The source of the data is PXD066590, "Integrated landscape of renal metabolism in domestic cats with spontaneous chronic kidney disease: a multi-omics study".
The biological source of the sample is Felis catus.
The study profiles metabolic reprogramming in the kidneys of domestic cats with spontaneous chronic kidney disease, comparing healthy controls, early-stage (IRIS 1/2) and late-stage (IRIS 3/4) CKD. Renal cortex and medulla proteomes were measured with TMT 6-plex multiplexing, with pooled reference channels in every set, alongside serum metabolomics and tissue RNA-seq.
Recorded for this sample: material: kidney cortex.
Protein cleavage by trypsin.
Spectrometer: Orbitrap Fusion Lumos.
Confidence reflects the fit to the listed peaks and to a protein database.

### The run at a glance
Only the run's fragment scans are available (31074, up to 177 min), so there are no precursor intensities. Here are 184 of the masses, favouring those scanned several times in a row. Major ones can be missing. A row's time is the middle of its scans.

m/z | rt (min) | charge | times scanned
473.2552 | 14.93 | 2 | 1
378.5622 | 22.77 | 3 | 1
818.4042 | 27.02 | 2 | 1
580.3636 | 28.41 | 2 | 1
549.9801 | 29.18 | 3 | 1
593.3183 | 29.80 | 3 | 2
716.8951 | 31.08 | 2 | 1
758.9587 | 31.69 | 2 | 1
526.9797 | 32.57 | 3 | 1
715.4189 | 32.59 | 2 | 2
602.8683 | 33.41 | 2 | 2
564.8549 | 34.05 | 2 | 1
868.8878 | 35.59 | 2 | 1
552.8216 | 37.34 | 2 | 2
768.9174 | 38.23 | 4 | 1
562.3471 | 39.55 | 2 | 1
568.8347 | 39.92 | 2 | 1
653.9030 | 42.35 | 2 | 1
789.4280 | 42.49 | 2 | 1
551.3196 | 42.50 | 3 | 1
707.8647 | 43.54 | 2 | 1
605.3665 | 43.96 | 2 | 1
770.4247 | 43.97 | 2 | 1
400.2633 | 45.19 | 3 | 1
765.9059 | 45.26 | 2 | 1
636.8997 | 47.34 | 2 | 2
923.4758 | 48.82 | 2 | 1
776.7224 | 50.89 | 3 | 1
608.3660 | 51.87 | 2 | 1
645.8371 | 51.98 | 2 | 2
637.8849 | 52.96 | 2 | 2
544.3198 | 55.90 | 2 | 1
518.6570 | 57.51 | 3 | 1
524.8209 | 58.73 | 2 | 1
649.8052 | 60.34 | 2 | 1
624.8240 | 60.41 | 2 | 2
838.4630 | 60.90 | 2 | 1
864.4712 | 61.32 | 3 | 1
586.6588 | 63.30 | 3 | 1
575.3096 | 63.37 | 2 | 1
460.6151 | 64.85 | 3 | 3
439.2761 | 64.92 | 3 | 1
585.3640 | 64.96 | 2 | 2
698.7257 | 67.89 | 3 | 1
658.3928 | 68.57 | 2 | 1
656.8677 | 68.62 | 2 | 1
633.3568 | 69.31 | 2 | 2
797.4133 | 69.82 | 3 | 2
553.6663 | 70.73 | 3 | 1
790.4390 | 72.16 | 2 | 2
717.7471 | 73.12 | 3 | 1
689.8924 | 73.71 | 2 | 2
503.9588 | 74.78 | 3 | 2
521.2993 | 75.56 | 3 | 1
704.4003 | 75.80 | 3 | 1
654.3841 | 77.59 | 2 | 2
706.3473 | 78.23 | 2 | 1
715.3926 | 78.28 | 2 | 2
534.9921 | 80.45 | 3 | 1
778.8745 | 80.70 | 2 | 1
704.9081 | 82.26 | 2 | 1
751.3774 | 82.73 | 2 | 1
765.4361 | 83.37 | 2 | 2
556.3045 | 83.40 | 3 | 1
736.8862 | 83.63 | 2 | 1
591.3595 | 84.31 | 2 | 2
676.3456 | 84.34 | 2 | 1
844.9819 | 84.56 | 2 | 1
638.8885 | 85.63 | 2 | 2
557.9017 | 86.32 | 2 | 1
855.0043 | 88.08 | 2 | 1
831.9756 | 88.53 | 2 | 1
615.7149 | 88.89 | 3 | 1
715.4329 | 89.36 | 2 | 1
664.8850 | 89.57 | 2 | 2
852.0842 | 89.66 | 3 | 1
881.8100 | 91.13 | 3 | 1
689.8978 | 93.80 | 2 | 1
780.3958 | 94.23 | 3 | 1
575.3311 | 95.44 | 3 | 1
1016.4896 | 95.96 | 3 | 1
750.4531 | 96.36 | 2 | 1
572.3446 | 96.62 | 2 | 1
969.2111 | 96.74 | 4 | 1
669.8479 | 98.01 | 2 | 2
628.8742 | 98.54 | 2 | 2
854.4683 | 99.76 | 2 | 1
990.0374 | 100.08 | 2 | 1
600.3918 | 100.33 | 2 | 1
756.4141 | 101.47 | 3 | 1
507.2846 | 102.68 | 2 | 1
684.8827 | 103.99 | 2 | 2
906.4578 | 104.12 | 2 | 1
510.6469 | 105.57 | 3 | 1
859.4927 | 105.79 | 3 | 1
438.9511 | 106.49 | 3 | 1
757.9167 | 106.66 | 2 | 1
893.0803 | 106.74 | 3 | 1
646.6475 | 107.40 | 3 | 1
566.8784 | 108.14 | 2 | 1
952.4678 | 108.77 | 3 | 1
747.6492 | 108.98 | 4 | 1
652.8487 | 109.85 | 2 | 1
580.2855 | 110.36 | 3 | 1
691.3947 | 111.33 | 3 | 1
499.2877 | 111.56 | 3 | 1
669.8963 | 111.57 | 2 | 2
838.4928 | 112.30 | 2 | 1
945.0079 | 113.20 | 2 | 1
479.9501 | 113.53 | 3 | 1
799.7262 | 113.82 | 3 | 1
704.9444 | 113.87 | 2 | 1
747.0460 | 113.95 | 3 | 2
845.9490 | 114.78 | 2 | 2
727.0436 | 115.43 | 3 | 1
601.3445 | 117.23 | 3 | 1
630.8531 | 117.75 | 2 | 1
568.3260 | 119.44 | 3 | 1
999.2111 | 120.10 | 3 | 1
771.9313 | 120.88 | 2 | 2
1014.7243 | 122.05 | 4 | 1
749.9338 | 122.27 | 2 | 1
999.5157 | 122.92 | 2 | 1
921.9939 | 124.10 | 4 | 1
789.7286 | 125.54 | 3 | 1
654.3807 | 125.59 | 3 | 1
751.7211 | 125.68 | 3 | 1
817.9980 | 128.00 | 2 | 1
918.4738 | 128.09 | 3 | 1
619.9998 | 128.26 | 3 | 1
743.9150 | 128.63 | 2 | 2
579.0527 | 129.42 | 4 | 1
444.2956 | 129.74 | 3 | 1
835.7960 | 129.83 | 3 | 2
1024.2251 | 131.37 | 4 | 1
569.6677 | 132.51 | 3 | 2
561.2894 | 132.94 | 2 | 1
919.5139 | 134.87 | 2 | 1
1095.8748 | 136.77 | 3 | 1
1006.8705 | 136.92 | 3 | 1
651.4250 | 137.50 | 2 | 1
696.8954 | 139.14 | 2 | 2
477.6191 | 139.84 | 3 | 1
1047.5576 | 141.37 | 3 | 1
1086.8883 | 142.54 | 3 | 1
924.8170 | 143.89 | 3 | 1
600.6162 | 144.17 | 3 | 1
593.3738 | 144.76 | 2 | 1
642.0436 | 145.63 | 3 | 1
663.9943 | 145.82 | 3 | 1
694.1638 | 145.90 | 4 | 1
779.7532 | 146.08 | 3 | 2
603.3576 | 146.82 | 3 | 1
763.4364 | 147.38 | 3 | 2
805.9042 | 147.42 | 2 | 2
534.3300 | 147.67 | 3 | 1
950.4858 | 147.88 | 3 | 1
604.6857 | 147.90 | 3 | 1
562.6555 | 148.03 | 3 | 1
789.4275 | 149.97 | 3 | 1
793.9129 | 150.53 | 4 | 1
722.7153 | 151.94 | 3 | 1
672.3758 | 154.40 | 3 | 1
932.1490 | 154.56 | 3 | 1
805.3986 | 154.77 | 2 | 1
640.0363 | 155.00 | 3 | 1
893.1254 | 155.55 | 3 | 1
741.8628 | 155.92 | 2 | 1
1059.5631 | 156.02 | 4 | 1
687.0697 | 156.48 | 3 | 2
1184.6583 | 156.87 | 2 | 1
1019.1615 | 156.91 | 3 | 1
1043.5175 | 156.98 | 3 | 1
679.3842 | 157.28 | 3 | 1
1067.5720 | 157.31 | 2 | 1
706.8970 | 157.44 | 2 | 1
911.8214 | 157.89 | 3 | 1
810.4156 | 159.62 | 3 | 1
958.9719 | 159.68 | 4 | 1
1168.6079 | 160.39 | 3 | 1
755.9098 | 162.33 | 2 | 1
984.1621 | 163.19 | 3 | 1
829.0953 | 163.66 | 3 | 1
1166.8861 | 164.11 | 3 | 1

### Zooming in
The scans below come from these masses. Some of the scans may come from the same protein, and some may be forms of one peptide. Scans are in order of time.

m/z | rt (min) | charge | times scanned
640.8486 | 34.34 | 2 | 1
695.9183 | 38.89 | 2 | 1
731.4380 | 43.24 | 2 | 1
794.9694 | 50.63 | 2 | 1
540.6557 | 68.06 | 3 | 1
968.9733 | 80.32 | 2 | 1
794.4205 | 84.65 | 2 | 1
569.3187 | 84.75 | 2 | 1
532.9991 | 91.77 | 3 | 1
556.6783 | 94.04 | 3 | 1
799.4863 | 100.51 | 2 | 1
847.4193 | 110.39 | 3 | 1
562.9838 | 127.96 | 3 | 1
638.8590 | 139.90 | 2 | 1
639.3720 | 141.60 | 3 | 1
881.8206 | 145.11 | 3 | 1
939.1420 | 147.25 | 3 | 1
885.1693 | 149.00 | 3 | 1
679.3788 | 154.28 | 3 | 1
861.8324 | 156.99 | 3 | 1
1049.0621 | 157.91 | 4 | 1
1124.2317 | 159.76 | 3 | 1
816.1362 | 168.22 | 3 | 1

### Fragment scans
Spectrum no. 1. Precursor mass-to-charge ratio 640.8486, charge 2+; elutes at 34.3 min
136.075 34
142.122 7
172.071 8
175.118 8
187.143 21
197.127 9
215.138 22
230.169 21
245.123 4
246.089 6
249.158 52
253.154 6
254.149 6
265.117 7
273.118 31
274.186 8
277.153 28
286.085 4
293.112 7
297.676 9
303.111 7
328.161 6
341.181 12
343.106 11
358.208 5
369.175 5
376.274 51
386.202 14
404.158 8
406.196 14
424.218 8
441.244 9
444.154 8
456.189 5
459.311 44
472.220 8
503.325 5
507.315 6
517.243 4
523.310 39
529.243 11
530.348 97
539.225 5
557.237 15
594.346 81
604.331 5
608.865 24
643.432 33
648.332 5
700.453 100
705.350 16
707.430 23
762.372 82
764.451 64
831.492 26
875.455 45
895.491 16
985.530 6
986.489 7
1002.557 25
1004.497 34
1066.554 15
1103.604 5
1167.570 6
Ions assigned:
376.274 y1
523.310 y2
594.346 y3
707.430 y4
764.451 y5
895.491 y6
1066.554 y8
215.138 b2
386.202 b4
517.243 b5
459.311 y2-CH4SO
530.348 y3-CH4SO
643.432 y4-CH4SO
700.453 y5-CH4SO
831.492 y6-CH4SO
1002.557 y8-CH4SO
1103.604 y9-CH4SO
197.127 b2-H2O
254.149 b3-H2O
369.175 b4-NH3
557.237 b6-NH3
187.143 a2
358.208 a4
273.118 TGN internal
303.111 GNM internal
404.158 TGNM internal
230.169 tag ion
Ranking:
1. ITGNMGLAM[+15.9949]K[+229.1629]: 99%

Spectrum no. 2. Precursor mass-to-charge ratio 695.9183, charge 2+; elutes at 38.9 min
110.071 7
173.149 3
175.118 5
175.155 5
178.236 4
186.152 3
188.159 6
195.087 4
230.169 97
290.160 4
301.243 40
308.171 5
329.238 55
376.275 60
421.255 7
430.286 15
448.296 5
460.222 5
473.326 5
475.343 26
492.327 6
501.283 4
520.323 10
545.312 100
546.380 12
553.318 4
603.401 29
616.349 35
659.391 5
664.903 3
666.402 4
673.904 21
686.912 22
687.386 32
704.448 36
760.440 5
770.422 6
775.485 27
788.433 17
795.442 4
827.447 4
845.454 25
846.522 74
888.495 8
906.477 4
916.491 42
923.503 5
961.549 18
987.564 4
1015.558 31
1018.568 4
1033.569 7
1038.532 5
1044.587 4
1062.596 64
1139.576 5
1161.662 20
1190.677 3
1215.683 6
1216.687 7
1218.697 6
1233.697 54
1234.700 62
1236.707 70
Ions assigned:
376.275 y1
475.343 y2
546.380 y3
603.401 y4
704.448 y5
775.485 y6
846.522 y7
961.549 y8
1062.596 y9
329.238 b1
430.286 b2
545.312 b3
616.349 b4
687.386 b5
788.433 b6
845.454 b7
916.491 b8
1015.558 b9
1044.587 y9-H2O
770.422 b6-H2O
827.447 b7-H2O
301.243 a1
659.391 a5
760.440 a6
888.495 a8
987.564 a9
686.912 precursor-H2O 2+
230.169 tag ion
Ranking:
1. [+229.1629]-VTDAATGAVK[+229.1629]: 99%

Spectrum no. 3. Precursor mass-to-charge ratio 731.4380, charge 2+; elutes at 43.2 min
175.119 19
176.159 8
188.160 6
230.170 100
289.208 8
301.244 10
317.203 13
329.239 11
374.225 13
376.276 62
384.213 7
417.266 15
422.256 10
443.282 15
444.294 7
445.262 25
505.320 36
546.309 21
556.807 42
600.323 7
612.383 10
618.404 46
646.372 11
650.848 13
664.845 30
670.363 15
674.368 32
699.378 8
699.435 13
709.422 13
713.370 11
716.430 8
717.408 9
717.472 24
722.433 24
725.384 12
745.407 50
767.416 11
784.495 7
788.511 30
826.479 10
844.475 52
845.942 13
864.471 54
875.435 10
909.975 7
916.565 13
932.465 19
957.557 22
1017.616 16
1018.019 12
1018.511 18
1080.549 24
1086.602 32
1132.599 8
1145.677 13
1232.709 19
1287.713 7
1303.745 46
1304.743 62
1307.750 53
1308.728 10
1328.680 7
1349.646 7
Ions assigned:
376.276 y1
505.320 y2
618.404 y3
717.472 y4
788.511 y5
916.565 y6
1017.616 y7
1145.677 y9
317.203 b1
374.225 b2
445.262 b3
546.309 b4
674.368 b5
745.407 b6
844.475 b7
957.557 b8
1086.602 b9
289.208 a1
417.266 a3
646.372 a5
717.408 a6
722.433 precursor-H2O 2+
230.170 tag ion
Ranking:
1. [+229.1629]-SGATQAVLEK[+229.1629]: 99%

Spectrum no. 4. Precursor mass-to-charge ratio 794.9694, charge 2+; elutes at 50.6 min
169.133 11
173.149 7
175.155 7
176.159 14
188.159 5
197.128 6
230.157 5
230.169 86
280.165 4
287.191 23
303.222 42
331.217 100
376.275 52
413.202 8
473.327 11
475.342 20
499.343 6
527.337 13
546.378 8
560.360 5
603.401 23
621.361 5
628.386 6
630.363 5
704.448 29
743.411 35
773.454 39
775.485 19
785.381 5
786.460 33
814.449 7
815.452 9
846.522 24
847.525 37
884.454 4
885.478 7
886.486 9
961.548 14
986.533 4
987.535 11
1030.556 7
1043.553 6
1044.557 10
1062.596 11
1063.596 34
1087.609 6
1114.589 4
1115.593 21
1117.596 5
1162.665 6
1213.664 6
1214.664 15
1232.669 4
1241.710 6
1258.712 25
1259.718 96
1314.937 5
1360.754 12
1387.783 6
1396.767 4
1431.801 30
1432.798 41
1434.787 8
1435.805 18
Against scan 2, this peptide measures about 198.10 Da heavier. Recurring here: that scan's y2, y3, y4, y5, y6, y7, y8 and y9. Shifted by that mass: that scan's b1 to 527.337 (b3 here), b2 to 628.386 (b4 here), b3 to 743.411 (b5 here), b4 to 814.449 (b6 here), b5 to 885.478 (b7 here).
Ions assigned:
376.275 y1
475.342 y2
546.378 y3
603.401 y4
704.448 y5
775.485 y6
846.522 y7
961.548 y8
1062.596 y9
1258.712 y11
331.217 b1
527.337 b3
628.386 b4
743.411 b5
814.449 b6
885.478 b7
986.533 b8
1043.553 b9
1114.589 b10
1213.664 b11
303.222 a1
499.343 a3
786.460 precursor-NH3 2+
169.133 PV-CO internal
197.128 PV internal
413.202 PVTD internal
230.169 tag ion
Ranking:
1. [+229.1629]-TPVTDAATGAVK[+229.1629]: 99%

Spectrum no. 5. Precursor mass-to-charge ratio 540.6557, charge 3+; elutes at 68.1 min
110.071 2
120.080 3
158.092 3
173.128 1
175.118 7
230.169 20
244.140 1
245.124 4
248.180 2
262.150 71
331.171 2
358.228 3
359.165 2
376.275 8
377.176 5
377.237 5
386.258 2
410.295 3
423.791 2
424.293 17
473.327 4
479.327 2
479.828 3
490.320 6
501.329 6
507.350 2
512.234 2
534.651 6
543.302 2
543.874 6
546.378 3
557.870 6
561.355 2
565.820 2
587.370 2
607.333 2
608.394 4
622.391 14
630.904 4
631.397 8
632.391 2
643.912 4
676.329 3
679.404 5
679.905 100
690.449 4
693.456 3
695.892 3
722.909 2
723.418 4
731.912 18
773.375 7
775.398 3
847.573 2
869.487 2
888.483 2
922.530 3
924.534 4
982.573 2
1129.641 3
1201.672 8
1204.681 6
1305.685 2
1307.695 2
Ions assigned:
175.118 y1
262.150 y2
377.176 y3
676.329 y6
773.375 y7
565.820 y8 2+
377.237 b1
490.320 b2
847.573 b3
424.293 b3 2+
501.329 b5 2+
557.870 b6 2+
622.391 b7 2+
679.905 b8 2+
723.418 b9 2+
158.092 y1-NH3
244.140 y2-H2O
245.124 y2-NH3
359.165 y3-H2O
534.651 precursor-H2O 3+
512.234 PGLEN[+0.9840] internal
120.080 imm. F
230.169 tag ion
Ranking:
1. [+229.1629]-FLK[+229.1629]PGLEN[+0.9840]SR: 99%

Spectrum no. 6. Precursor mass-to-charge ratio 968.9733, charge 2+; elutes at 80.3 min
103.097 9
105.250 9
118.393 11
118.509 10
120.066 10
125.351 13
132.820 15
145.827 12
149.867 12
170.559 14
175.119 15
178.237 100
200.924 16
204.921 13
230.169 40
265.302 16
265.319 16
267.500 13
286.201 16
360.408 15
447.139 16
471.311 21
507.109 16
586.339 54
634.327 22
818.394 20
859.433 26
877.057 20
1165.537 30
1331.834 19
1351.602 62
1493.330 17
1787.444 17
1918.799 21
Ions assigned:
175.119 y1
634.327 y5
1165.537 y10
1351.602 y12
471.311 b3
586.339 b4
859.433 b7
230.169 tag ion
Ranking:
1. [+229.1629]-AGIDGESIGNC[+57.0215]PFSQR: 90%

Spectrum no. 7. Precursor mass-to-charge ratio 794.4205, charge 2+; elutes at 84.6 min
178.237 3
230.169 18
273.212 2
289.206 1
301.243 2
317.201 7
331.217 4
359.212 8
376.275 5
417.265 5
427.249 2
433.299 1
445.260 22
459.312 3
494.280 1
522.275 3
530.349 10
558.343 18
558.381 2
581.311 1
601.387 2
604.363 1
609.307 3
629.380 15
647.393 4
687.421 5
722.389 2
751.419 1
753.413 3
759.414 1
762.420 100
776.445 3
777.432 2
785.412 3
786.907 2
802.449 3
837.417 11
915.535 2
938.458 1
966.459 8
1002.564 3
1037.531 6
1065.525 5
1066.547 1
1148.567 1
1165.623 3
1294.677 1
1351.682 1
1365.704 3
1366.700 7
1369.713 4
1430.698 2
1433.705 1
Ions assigned:
376.275 y1
751.419 y4
359.212 b1
522.275 b2
609.307 b3
722.389 b4
837.417 b5
966.459 b6
1065.525 b7
459.312 y2-CH4SO
558.381 y3-CH4SO
604.363 y3-H2O
687.421 y4-CH4SO
802.449 y5-CH4SO
915.535 y6-CH4SO
1002.564 y7-CH4SO
1165.623 y8-CH4SO
1148.567 b8-CH4SO
331.217 a1
494.280 a2
581.311 a3
938.458 a6
1037.531 a7
762.420 precursor-CH4SO 2+
785.412 precursor-H2O 2+
230.169 tag ion
Ranking:
1. [+229.1629]-EYSLDEVM[+15.9949]K[+229.1629]: 99%

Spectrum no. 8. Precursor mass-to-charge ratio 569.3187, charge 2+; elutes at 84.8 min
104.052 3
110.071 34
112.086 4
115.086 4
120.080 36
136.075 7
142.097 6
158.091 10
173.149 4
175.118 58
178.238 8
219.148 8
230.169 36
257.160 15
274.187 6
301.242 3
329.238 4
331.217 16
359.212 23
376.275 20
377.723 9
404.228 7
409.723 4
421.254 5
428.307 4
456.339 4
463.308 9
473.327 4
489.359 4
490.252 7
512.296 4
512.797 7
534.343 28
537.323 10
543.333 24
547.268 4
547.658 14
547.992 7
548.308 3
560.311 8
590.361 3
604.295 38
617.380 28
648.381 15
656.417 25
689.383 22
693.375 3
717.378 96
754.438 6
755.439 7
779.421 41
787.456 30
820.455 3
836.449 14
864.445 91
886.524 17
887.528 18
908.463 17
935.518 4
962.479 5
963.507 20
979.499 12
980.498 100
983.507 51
Ions assigned:
175.118 y1
274.187 y2
421.254 y3
534.343 y4
648.381 y6
779.421 y7
359.212 b1
490.252 b2
547.268 b3
604.295 b4
717.378 b5
864.445 b6
963.507 b7
158.091 y1-NH3
257.160 y2-NH3
404.228 y3-NH3
331.217 a1
689.383 a5
836.449 a6
935.518 a7
560.311 precursor-H2O 2+
104.052 imm. M
112.086 imm. R-NH3
120.080 imm. F
230.169 tag ion
Ranking:
1. [+229.1629]-EMGGLFVR: 99%

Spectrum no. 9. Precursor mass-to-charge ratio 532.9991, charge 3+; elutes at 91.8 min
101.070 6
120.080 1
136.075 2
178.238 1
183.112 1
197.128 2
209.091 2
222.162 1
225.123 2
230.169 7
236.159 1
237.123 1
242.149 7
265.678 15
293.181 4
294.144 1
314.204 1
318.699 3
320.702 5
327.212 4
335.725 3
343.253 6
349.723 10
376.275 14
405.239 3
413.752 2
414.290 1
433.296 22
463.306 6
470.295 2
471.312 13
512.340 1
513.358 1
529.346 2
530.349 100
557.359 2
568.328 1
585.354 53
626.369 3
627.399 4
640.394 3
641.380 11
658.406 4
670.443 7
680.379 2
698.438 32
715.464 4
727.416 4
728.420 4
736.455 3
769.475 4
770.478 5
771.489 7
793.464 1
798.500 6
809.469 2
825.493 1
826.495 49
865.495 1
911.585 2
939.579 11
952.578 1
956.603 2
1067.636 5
Ions assigned:
376.275 y1
433.296 y2
530.349 y3
265.678 y3 2+
658.406 y4
771.489 y5
343.253 b1
471.312 b2
585.354 b3
698.438 b4
826.495 b5
939.579 b6
1067.636 b7
512.340 y3-H2O
640.394 y4-H2O
641.380 y4-NH3
568.328 b3-NH3
809.469 b5-NH3
557.359 a3
670.443 a4
798.500 a5
911.585 a6
242.149 LQ internal
101.070 imm. Q
230.169 tag ion
Ranking:
1. [+229.1629]-LQNLQLQPGK[+229.1629]: 99%

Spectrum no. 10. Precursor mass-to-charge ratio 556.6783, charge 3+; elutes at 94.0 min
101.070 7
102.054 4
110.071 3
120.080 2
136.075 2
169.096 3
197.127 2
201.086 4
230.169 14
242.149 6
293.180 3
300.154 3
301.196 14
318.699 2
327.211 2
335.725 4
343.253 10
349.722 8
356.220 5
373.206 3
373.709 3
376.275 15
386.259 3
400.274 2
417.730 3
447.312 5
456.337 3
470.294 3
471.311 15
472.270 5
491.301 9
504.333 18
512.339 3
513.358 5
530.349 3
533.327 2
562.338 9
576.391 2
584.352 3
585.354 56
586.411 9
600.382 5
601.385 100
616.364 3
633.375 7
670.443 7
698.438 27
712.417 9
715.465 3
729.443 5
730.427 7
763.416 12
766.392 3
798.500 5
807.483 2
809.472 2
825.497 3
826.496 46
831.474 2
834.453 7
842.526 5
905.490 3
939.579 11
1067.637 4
Relative to scan 9, this peptide measures about 71.04 Da heavier. The peaks in common include that scan's b1, b2, b3, b4, b5, b6 and b7. Moved by the same mass, divided by the ion's charge: scan 9's y1 to 447.312 (y2 here), y2 to 504.333 (y3 here), y3 to 601.385 (y4 here), y3 2+ to 301.196 (y4 2+ here), y4 to 729.443 (y5 here).
Ions assigned:
447.312 y2
504.333 y3
601.385 y4
301.196 y4 2+
729.443 y5
842.526 y6
343.253 b1
471.311 b2
585.354 b3
698.438 b4
826.496 b5
939.579 b6
1067.637 b7
712.417 y5-NH3
825.497 y6-NH3
809.472 b5-NH3
670.443 a4
798.500 a5
242.149 LQ internal
512.339 PGK[+229.1629] internal
101.070 imm. Q
230.169 tag ion
Ranking:
1. [+229.1629]-LQNLQLQPGK[+229.1629]A: 99%

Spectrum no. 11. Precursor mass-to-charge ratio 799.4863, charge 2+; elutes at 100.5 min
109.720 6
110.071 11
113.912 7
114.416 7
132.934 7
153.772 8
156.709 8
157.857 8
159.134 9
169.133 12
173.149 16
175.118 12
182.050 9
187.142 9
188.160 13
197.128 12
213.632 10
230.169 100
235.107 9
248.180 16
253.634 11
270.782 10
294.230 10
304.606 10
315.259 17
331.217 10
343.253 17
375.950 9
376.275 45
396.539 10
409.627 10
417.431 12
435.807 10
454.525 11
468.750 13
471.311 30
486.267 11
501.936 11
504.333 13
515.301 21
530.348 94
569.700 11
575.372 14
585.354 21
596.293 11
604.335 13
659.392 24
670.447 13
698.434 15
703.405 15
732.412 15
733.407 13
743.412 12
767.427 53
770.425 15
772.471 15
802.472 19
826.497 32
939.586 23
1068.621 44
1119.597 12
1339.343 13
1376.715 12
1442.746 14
Against scan 9, this peptide measures about 0.98 Da heavier. Recurring here: scan 9's b1, b2, b3, b4, b5, b6, y1 and y3. Moved by the same mass: scan 9's b7 to 1068.621, y4 to 659.392, y5 to 772.471.
Ions assigned:
376.275 y1
530.348 y3
659.392 y4
772.471 y5
343.253 b1
471.311 b2
585.354 b3
698.434 b4
826.497 b5
939.586 b6
1068.621 b7
315.259 a1
670.447 a4
230.169 tag ion
Ranking:
1. [+229.1629]-LQNLQLQ[+0.9840]PGK[+229.1629]: 99%

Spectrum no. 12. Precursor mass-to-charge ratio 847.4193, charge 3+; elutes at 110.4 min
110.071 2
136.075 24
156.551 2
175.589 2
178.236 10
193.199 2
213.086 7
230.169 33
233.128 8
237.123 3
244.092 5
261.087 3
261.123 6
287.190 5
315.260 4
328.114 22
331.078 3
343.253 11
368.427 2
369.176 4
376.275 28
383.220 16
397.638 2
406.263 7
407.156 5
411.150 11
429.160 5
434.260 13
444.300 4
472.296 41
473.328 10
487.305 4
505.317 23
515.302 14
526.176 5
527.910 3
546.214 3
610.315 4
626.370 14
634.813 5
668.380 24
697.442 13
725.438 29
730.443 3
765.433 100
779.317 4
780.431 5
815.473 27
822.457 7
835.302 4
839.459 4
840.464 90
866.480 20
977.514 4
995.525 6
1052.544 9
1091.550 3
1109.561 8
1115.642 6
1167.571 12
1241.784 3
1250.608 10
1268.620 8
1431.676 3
Ions assigned:
376.275 y1
505.317 y2
668.380 y3
765.433 y4
383.220 y4 2+
866.480 y5
995.525 y6
1109.561 y7
343.253 b1
472.296 b2
626.370 b4
725.438 b5
840.464 b6
1052.544 b8
1167.571 b9
1268.620 b10
1431.676 b11
487.305 y2-H2O
977.514 y6-H2O
1091.550 y7-H2O
822.457 b6-H2O
1250.608 b10-H2O
315.260 a1
444.300 a2
697.442 a5
213.086 DP internal
233.128 PY-CO internal
244.092 NE internal
261.123 PY internal
328.114 DPD internal
369.176 PGVD internal
407.156 YNE internal
429.160 PDDT internal
136.075 imm. Y
230.169 tag ion
Ranking:
1. [+229.1629]-IEPGVDPDDTYNETPYEK[+229.1629]: 99%

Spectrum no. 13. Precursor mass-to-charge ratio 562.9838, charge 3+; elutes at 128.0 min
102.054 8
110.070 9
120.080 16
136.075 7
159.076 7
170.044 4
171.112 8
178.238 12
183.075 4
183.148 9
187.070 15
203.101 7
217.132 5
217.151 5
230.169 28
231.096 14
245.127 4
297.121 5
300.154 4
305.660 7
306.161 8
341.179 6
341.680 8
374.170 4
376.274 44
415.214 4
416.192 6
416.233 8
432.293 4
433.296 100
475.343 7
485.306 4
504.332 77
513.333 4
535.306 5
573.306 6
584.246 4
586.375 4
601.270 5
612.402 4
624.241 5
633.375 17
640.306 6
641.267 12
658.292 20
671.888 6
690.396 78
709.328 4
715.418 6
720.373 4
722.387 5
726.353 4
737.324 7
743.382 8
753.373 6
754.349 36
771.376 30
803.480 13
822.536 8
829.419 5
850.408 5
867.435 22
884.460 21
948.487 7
Ions assigned:
376.274 y1
433.296 y2
217.151 y2 2+
504.332 y3
633.375 y4
690.396 y5
803.480 y6
416.192 b4
601.270 b6
658.292 b7
771.376 b8
884.460 b9
584.246 b6-NH3
641.267 b7-NH3
754.349 b8-NH3
867.435 b9-NH3
743.382 a8
159.076 GE-CO internal
171.112 GL internal
187.070 GE internal
217.132 PF-CO internal
245.127 PF internal
300.154 LGE internal
102.054 imm. E
120.080 imm. F
230.169 tag ion
Ranking:
1. NPFGNAGLLLGEAGK[+229.1629]: 99%

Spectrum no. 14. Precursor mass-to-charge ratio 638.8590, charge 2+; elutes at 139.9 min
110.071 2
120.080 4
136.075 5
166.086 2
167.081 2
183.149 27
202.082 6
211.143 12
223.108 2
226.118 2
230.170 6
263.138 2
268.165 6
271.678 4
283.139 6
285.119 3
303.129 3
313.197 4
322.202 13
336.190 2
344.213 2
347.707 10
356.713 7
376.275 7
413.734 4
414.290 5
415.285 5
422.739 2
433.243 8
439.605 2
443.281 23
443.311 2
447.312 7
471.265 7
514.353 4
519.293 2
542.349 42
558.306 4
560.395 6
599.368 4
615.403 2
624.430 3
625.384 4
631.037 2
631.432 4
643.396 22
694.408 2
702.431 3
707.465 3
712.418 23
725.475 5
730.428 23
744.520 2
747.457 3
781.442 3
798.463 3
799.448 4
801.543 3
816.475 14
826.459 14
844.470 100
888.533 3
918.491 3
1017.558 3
Ions assigned:
166.086 y1
223.108 y2
336.190 y3
433.243 y4
344.213 b2
443.281 b3
542.349 b4
643.396 b5
730.428 b6
844.470 b7
625.384 b5-H2O
712.418 b6-H2O
826.459 b7-H2O
415.285 a3
514.353 a4
615.403 a5
702.431 a6
816.475 a7
183.149 PL-CO internal
202.082 SN internal
211.143 PL internal
268.165 PLG internal
285.119 TSN-H2O internal
303.129 TSN internal
120.080 imm. F
230.170 tag ion
Ranking:
1. [+229.1629]-GGVVTSNPLGF: 99%
Likely interfering peptide: [+229.1629]-LAPITYPQGLALAK[+229.1629]/3 at m/z 638.73, with y1 376.275, b2 414.290, y2 447.312, y3 560.395, b4 624.430, y4 631.432, b5 725.475, y5 744.520, y6 801.543, b6 888.533

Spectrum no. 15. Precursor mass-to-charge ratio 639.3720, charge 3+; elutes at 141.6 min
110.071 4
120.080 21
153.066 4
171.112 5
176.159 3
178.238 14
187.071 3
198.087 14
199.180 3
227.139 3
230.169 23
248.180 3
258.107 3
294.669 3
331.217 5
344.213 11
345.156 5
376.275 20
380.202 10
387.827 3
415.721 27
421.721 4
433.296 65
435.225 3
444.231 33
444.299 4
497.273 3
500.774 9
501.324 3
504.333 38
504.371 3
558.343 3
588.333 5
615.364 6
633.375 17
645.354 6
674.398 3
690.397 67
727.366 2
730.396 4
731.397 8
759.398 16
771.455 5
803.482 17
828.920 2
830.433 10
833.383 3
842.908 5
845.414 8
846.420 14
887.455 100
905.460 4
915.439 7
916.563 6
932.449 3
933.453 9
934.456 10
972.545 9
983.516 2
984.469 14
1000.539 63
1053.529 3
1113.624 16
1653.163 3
Against scan 13, the neutral mass is about 229.16 Da heavier. Recurring here: that scan's y1, y2, y3, y4, y5 and y6. Shifted by that mass: scan 13's b4 to 645.354, b6 to 830.433, b7 to 887.455, b8 to 1000.539, b9 to 1113.624.
Ions assigned:
376.275 y1
433.296 y2
504.333 y3
633.375 y4
690.397 y5
803.482 y6
916.563 y7
344.213 b1
588.333 b3
645.354 b4
759.398 b5
830.433 b6
887.455 b7
1000.539 b8
1113.624 b9
615.364 y4-H2O
983.516 b8-NH3
731.397 a5
972.545 a8
171.112 GL internal
187.071 GE internal
258.107 GEA internal
120.080 imm. F
230.169 tag ion
Ranking:
1. [+229.1629]-NPFGNAGLLLGEAGK[+229.1629]: 99%

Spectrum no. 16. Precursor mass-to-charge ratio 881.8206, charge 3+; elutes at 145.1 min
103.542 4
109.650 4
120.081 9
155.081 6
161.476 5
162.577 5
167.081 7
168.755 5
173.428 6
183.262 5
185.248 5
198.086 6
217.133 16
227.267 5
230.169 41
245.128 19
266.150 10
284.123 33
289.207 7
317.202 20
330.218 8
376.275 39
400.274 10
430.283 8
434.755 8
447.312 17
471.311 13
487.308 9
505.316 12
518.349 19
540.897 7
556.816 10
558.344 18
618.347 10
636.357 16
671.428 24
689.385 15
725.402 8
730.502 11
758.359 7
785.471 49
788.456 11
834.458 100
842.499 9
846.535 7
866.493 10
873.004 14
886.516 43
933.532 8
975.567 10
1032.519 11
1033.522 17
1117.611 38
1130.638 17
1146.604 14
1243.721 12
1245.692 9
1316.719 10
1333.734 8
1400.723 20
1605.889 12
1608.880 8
Ions assigned:
376.275 y1
505.316 y2
636.357 y3
834.458 y5
933.532 y6
1117.611 y8
1400.723 y11
400.274 b2
471.311 b3
558.344 b4
671.428 b5
785.471 b6
886.516 b7
1130.638 b9
1243.721 b10
487.308 y2-H2O
618.347 y3-H2O
1605.889 b14-H2O
217.133 PF-CO internal
245.128 PF internal
284.123 PAD internal
120.081 imm. F
230.169 tag ion
Ranking:
1. [+229.1629]-AVASLNTPFIPADPSVPTMEK[+229.1629]: 99%

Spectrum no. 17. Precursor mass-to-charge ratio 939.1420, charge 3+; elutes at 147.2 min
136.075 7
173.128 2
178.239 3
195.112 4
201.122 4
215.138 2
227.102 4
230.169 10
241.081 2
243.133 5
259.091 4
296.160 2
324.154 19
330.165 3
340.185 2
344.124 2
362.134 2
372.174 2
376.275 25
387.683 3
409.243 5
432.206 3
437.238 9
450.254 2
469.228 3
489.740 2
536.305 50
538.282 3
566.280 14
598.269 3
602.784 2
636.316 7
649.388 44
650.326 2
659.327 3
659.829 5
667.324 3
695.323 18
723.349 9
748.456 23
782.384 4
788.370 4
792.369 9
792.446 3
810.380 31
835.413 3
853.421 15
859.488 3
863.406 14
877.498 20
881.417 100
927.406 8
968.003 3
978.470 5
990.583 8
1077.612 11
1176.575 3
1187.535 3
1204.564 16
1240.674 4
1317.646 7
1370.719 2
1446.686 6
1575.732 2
Ions assigned:
376.275 y1
536.305 y2
649.388 y3
748.456 y4
877.498 y5
990.583 y6
1077.612 y7
1240.674 y8
968.003 y14 2+
450.254 b2
636.316 b4
723.349 b5
810.380 b6
881.417 b7
978.470 b8
1204.564 b10
1317.646 b11
1446.686 b12
1575.732 b13
859.488 y5-H2O
792.369 b6-H2O
863.406 b7-H2O
782.384 a6
853.421 a7
1176.575 a10
173.128 SL-CO internal
195.112 PP internal
201.122 SL internal
215.138 EI-CO internal
227.102 PE internal
241.081 EE-H2O internal
243.133 EI internal
259.091 EE internal
324.154 PPE internal
330.165 SLE internal
340.185 PEI internal
372.174 EIE internal
437.238 PPEI internal
469.228 PEIE internal
566.280 PPEIE internal
598.269 PEIEE internal
695.323 PPEIEE internal
136.075 imm. Y
230.169 tag ion
Ranking:
1. [+229.1629]-GYGESSAPPEIEEYSLEVLC[+57.0215]K[+229.1629]: 99%

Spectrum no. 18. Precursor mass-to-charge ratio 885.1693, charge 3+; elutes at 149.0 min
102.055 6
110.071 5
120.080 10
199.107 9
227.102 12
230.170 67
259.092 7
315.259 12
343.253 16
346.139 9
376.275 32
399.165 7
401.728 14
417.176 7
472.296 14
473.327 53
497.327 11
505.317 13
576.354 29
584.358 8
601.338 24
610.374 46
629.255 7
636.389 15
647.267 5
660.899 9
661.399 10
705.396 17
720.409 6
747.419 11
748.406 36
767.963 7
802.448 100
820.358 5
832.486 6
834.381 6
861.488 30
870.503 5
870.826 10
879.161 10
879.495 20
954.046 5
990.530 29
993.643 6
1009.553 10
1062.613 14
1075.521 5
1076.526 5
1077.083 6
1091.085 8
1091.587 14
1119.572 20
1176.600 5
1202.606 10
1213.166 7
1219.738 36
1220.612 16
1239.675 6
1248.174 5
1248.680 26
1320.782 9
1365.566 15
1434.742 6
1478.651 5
Ions assigned:
376.275 y1
473.327 y2
636.389 y3
993.643 y4
497.327 y4 2+
1219.738 y6
610.374 y6 2+
1320.782 y7
660.899 y7 2+
767.963 y9 2+
832.486 y10 2+
343.253 b1
472.296 b2
601.338 b3
748.406 b4
861.488 b5
990.530 b6
1119.572 b7
1220.612 b8
1434.742 b10
1009.553 b13 2+
1091.085 b14 2+
1202.606 b8-H2O
315.259 a1
720.409 a4
879.161 precursor-H2O 3+
879.495 precursor-NH3 3+
199.107 TP internal
227.102 PE internal
259.092 EE internal
584.358 PEK[+229.1629] internal
747.419 PEK[+229.1629]Y internal
102.055 imm. E
120.080 imm. F
230.170 tag ion
661.399 y7 2+ 13C
1091.587 b14 2+ 13C
Ranking:
1. [+229.1629]-IEEFLEETLTPEK[+229.1629]YPK[+229.1629]: 99%

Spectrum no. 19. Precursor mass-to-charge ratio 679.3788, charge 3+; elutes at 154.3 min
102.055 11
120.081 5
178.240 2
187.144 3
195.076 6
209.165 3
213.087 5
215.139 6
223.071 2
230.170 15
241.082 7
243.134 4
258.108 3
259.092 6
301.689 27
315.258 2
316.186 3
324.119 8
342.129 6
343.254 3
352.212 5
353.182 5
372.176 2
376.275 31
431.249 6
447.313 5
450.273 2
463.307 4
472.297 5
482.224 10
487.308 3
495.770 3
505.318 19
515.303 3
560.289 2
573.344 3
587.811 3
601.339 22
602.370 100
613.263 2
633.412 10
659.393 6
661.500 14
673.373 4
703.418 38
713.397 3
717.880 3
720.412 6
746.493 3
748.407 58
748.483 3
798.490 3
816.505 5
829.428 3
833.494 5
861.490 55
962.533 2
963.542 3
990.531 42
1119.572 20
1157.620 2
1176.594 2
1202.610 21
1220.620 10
Relative to scan 18, this peptide measures about 617.37 Da lighter. The peaks in common include scan 18's b2, b3, b4, b5, b6, b7, b8 and y1. Shifted by that mass, divided by the ion's charge: that scan's y6 to 602.370 (y3 here), y6 2+ to 301.689 (y3 2+ here), y7 to 703.418 (y4 here), y7 2+ to 352.212 (y4 2+ here).
Ions assigned:
376.275 y1
505.318 y2
602.370 y3
301.689 y3 2+
703.418 y4
352.212 y4 2+
816.505 y5
343.254 b1
472.297 b2
601.339 b3
748.407 b4
861.490 b5
990.531 b6
1119.572 b7
1220.620 b8
487.308 y2-H2O
798.490 y5-H2O
450.273 y6-H2O 2+
1157.620 y8-H2O
1202.610 b8-H2O
315.258 a1
573.344 a3
720.412 a4
833.494 a5
962.533 a6
673.373 precursor-H2O 3+
187.144 TL-CO internal
215.139 TL internal
241.082 EE-H2O internal
243.134 LE internal
259.092 EE internal
316.186 TLT internal
372.176 LEE internal
102.055 imm. E
120.081 imm. F
230.170 tag ion
963.542 a6 13C
Ranking:
1. [+229.1629]-IEEFLEETLTPEK[+229.1629]: 99%

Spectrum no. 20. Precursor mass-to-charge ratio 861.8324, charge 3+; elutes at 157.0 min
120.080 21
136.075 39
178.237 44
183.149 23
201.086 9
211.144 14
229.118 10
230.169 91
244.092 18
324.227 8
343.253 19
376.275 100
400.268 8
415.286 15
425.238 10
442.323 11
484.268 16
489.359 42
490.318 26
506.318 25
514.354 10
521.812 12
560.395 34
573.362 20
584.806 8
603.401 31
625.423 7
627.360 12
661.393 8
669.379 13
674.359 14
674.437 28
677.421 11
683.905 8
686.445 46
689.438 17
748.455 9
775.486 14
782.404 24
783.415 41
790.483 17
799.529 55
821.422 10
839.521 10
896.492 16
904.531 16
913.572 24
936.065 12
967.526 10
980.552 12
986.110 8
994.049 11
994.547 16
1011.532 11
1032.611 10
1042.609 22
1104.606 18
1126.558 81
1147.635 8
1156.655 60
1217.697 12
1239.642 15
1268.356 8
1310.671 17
Ions assigned:
376.275 y1
490.318 y2
603.401 y3
674.437 y4
775.486 y5
904.531 y6
1104.606 y8
1217.697 y9
343.253 b1
442.323 b2
573.362 b3
686.445 b4
799.529 b5
913.572 b6
1042.609 b7
1156.655 b8
324.227 PLL internal
230.169 tag ion
Ranking:
1. [+229.1629]-IVMLINENPLLAEETALNK[+229.1629]: 99%

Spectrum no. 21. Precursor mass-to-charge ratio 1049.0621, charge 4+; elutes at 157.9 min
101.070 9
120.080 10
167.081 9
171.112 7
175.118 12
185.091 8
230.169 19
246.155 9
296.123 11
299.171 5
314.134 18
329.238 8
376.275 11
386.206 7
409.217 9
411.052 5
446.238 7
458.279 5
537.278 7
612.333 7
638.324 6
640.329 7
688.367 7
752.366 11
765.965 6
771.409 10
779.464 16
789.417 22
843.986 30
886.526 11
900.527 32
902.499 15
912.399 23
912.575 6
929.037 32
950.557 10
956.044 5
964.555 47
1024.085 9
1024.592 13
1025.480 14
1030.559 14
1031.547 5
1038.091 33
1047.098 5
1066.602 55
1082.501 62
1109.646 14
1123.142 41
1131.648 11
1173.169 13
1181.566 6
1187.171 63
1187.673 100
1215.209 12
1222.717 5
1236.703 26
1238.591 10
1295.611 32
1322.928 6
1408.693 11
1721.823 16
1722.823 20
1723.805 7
Ions assigned:
175.118 y1
246.155 y2
409.217 y3
537.278 y4
638.324 y5
752.366 y6
912.399 y7
1025.480 y8
1082.501 y9
1181.566 y10
1238.591 y11
1295.611 y12
1408.693 y13
1721.823 y16
329.238 b1
458.279 b2
688.367 b4
789.417 b5
902.499 b6
1030.559 b7
779.464 b10 2+
843.986 b11 2+
900.527 b12 2+
929.037 b13 2+
964.555 b14 2+
1038.091 b15 2+
1066.602 b16 2+
1123.142 b17 2+
1187.171 b18 2+
1236.703 b19 2+
771.409 b5-H2O
956.044 b14-NH3 2+
167.081 PS-H2O internal
171.112 GL internal
185.091 PS internal
296.123 PSE-H2O internal
299.171 IQG internal
314.134 PSE internal
446.238 FGLQ internal
101.070 imm. Q
120.080 imm. F
230.169 tag ion
1187.673 b18 2+ 13C
1722.823 y16 13C
Ranking:
1. [+229.1629]-VEETTIQGLK[+229.1629]ELGAFGLQVPSELGGVGLC[+57.0215]NTQYAR: 99%

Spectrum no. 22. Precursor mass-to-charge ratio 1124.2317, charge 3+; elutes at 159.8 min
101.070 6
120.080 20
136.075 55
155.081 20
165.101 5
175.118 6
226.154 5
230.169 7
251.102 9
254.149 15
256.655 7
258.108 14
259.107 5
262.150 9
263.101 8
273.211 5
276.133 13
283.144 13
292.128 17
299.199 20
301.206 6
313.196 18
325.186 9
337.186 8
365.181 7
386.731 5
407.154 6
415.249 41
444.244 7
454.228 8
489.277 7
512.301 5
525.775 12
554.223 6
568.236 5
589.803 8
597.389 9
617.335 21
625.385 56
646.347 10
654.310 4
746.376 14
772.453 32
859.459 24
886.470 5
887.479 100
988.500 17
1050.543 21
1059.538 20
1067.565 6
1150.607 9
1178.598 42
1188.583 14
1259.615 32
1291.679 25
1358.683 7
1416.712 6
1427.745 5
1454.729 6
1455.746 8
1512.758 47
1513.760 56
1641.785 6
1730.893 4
Ions assigned:
175.118 y1
262.150 y2
489.277 y4
617.335 y5
746.376 y6
859.459 y7
988.500 y8
1059.538 y9
1188.583 y10
1259.615 y11
1358.683 y12
1512.758 y14
301.206 b1
415.249 b2
512.301 b3
625.385 b4
772.453 b5
887.479 b6
1050.543 b7
1178.598 b8
1291.679 b9
365.181 y6-NH3 2+
273.211 a1
597.389 a4
1150.607 a8
155.081 PG internal
254.149 PGV internal
258.108 QE internal
263.101 FD internal
276.133 FQ internal
292.128 YQ internal
325.186 NPI internal
407.154 DYQ internal
454.228 PGVAE internal
554.223 FDYQ internal
568.236 YFQE internal
101.070 imm. Q
120.080 imm. F
136.075 imm. Y
230.169 tag ion
1513.760 y14 13C
Ranking:
1. [+229.1629]-ANPIFDYQLYFQEPGVAEAELEQNLSR: 99%

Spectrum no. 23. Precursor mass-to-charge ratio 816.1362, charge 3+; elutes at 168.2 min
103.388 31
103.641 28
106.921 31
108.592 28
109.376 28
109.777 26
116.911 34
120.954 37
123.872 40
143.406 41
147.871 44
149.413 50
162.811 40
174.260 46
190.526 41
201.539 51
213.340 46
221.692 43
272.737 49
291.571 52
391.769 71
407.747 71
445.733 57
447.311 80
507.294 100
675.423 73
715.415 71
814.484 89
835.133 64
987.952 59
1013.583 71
Ions assigned:
447.311 y2
675.423 y4
715.415 b5
814.484 b6
1013.583 b8
Ranking:
1. [+229.1629]-SGELVVQALEQFAAVVEAK[+229.1629]: 90%

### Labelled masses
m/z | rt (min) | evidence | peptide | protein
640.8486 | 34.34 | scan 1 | ITGNMGLAM[+15.9949]K[+229.1629] | SCP2
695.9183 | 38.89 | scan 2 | [+229.1629]-VTDAATGAVK[+229.1629] | ACADVL
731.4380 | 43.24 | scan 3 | [+229.1629]-SGATQAVLEK[+229.1629] | ACADVL
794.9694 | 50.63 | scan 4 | [+229.1629]-TPVTDAATGAVK[+229.1629] | ACADVL
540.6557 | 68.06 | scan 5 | [+229.1629]-FLK[+229.1629]PGLEN[+0.9840]SR | SCP2
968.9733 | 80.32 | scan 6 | [+229.1629]-AGIDGESIGNC[+57.0215]PFSQR | CLIC5
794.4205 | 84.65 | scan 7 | [+229.1629]-EYSLDEVM[+15.9949]K[+229.1629] | SCP2
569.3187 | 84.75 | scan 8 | [+229.1629]-EMGGLFVR | EPHX2
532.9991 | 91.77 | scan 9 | [+229.1629]-LQNLQLQPGK[+229.1629] | SCP2
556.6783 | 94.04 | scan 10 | [+229.1629]-LQNLQLQPGK[+229.1629]A | SCP2
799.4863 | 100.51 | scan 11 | [+229.1629]-LQNLQLQ[+0.9840]PGK[+229.1629] | SCP2
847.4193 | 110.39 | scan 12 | [+229.1629]-IEPGVDPDDTYNETPYEK[+229.1629] | RNPEP
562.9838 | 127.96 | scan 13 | NPFGNAGLLLGEAGK[+229.1629] | ACADVL
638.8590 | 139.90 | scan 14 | [+229.1629]-GGVVTSNPLGF | ACADVL
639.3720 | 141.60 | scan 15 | [+229.1629]-NPFGNAGLLLGEAGK[+229.1629] | ACADVL
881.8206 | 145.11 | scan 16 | [+229.1629]-AVASLNTPFIPADPSVPTMEK[+229.1629] | EPHX2
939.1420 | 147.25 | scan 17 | [+229.1629]-GYGESSAPPEIEEYSLEVLC[+57.0215]K[+229.1629] | EPHX2
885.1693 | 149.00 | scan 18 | [+229.1629]-IEEFLEETLTPEK[+229.1629]YPK[+229.1629] | CLIC5
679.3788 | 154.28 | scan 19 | [+229.1629]-IEEFLEETLTPEK[+229.1629] | CLIC5
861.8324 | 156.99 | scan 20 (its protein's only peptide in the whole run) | [+229.1629]-IVMLINENPLLAEETALNK[+229.1629] | ANKMY2 (rests on one peptide)
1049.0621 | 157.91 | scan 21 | [+229.1629]-VEETTIQGLK[+229.1629]ELGAFGLQVPSELGGVGLC[+57.0215]NTQYAR | ACADVL
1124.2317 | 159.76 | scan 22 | [+229.1629]-ANPIFDYQLYFQEPGVAEAELEQNLSR | EPHX2
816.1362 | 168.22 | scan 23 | [+229.1629]-SGELVVQALEQFAAVVEAK[+229.1629] | ACADVL

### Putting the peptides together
- Scans 1, 5, 7, 9, 10 and 11: 5 peptides of Sterol carrier protein 2 (SCP2, A0ABI7ZBT2). These scans cover residues 38-47, 221-229 and 540-560 of its 562 residues.
- Scans 2, 3, 4, 13, 14, 15, 21 and 23: 7 peptides of Very long-chain specific acyl-CoA dehydrogenase, mitochondrial (ACADVL, A0ABI7XMS7). These scans cover residues 42-51, 128-162, 265-276, 493-507, 532-550 and 645-655 of its 655 residues.
- Scans 6, 18 and 19: 3 peptides of Chloride intracellular channel protein (CLIC5, A0ABI7Z8C3). These scans cover residues 208-223 and 274-289 of its 438 residues.
- Scans 8, 16, 17 and 22: 4 peptides of AB hydrolase-1 domain-containing protein (EPHX2, A0ABI7ZL20). These scans cover residues 294-314, 353-373, 376-402 and 423-430 of its 554 residues.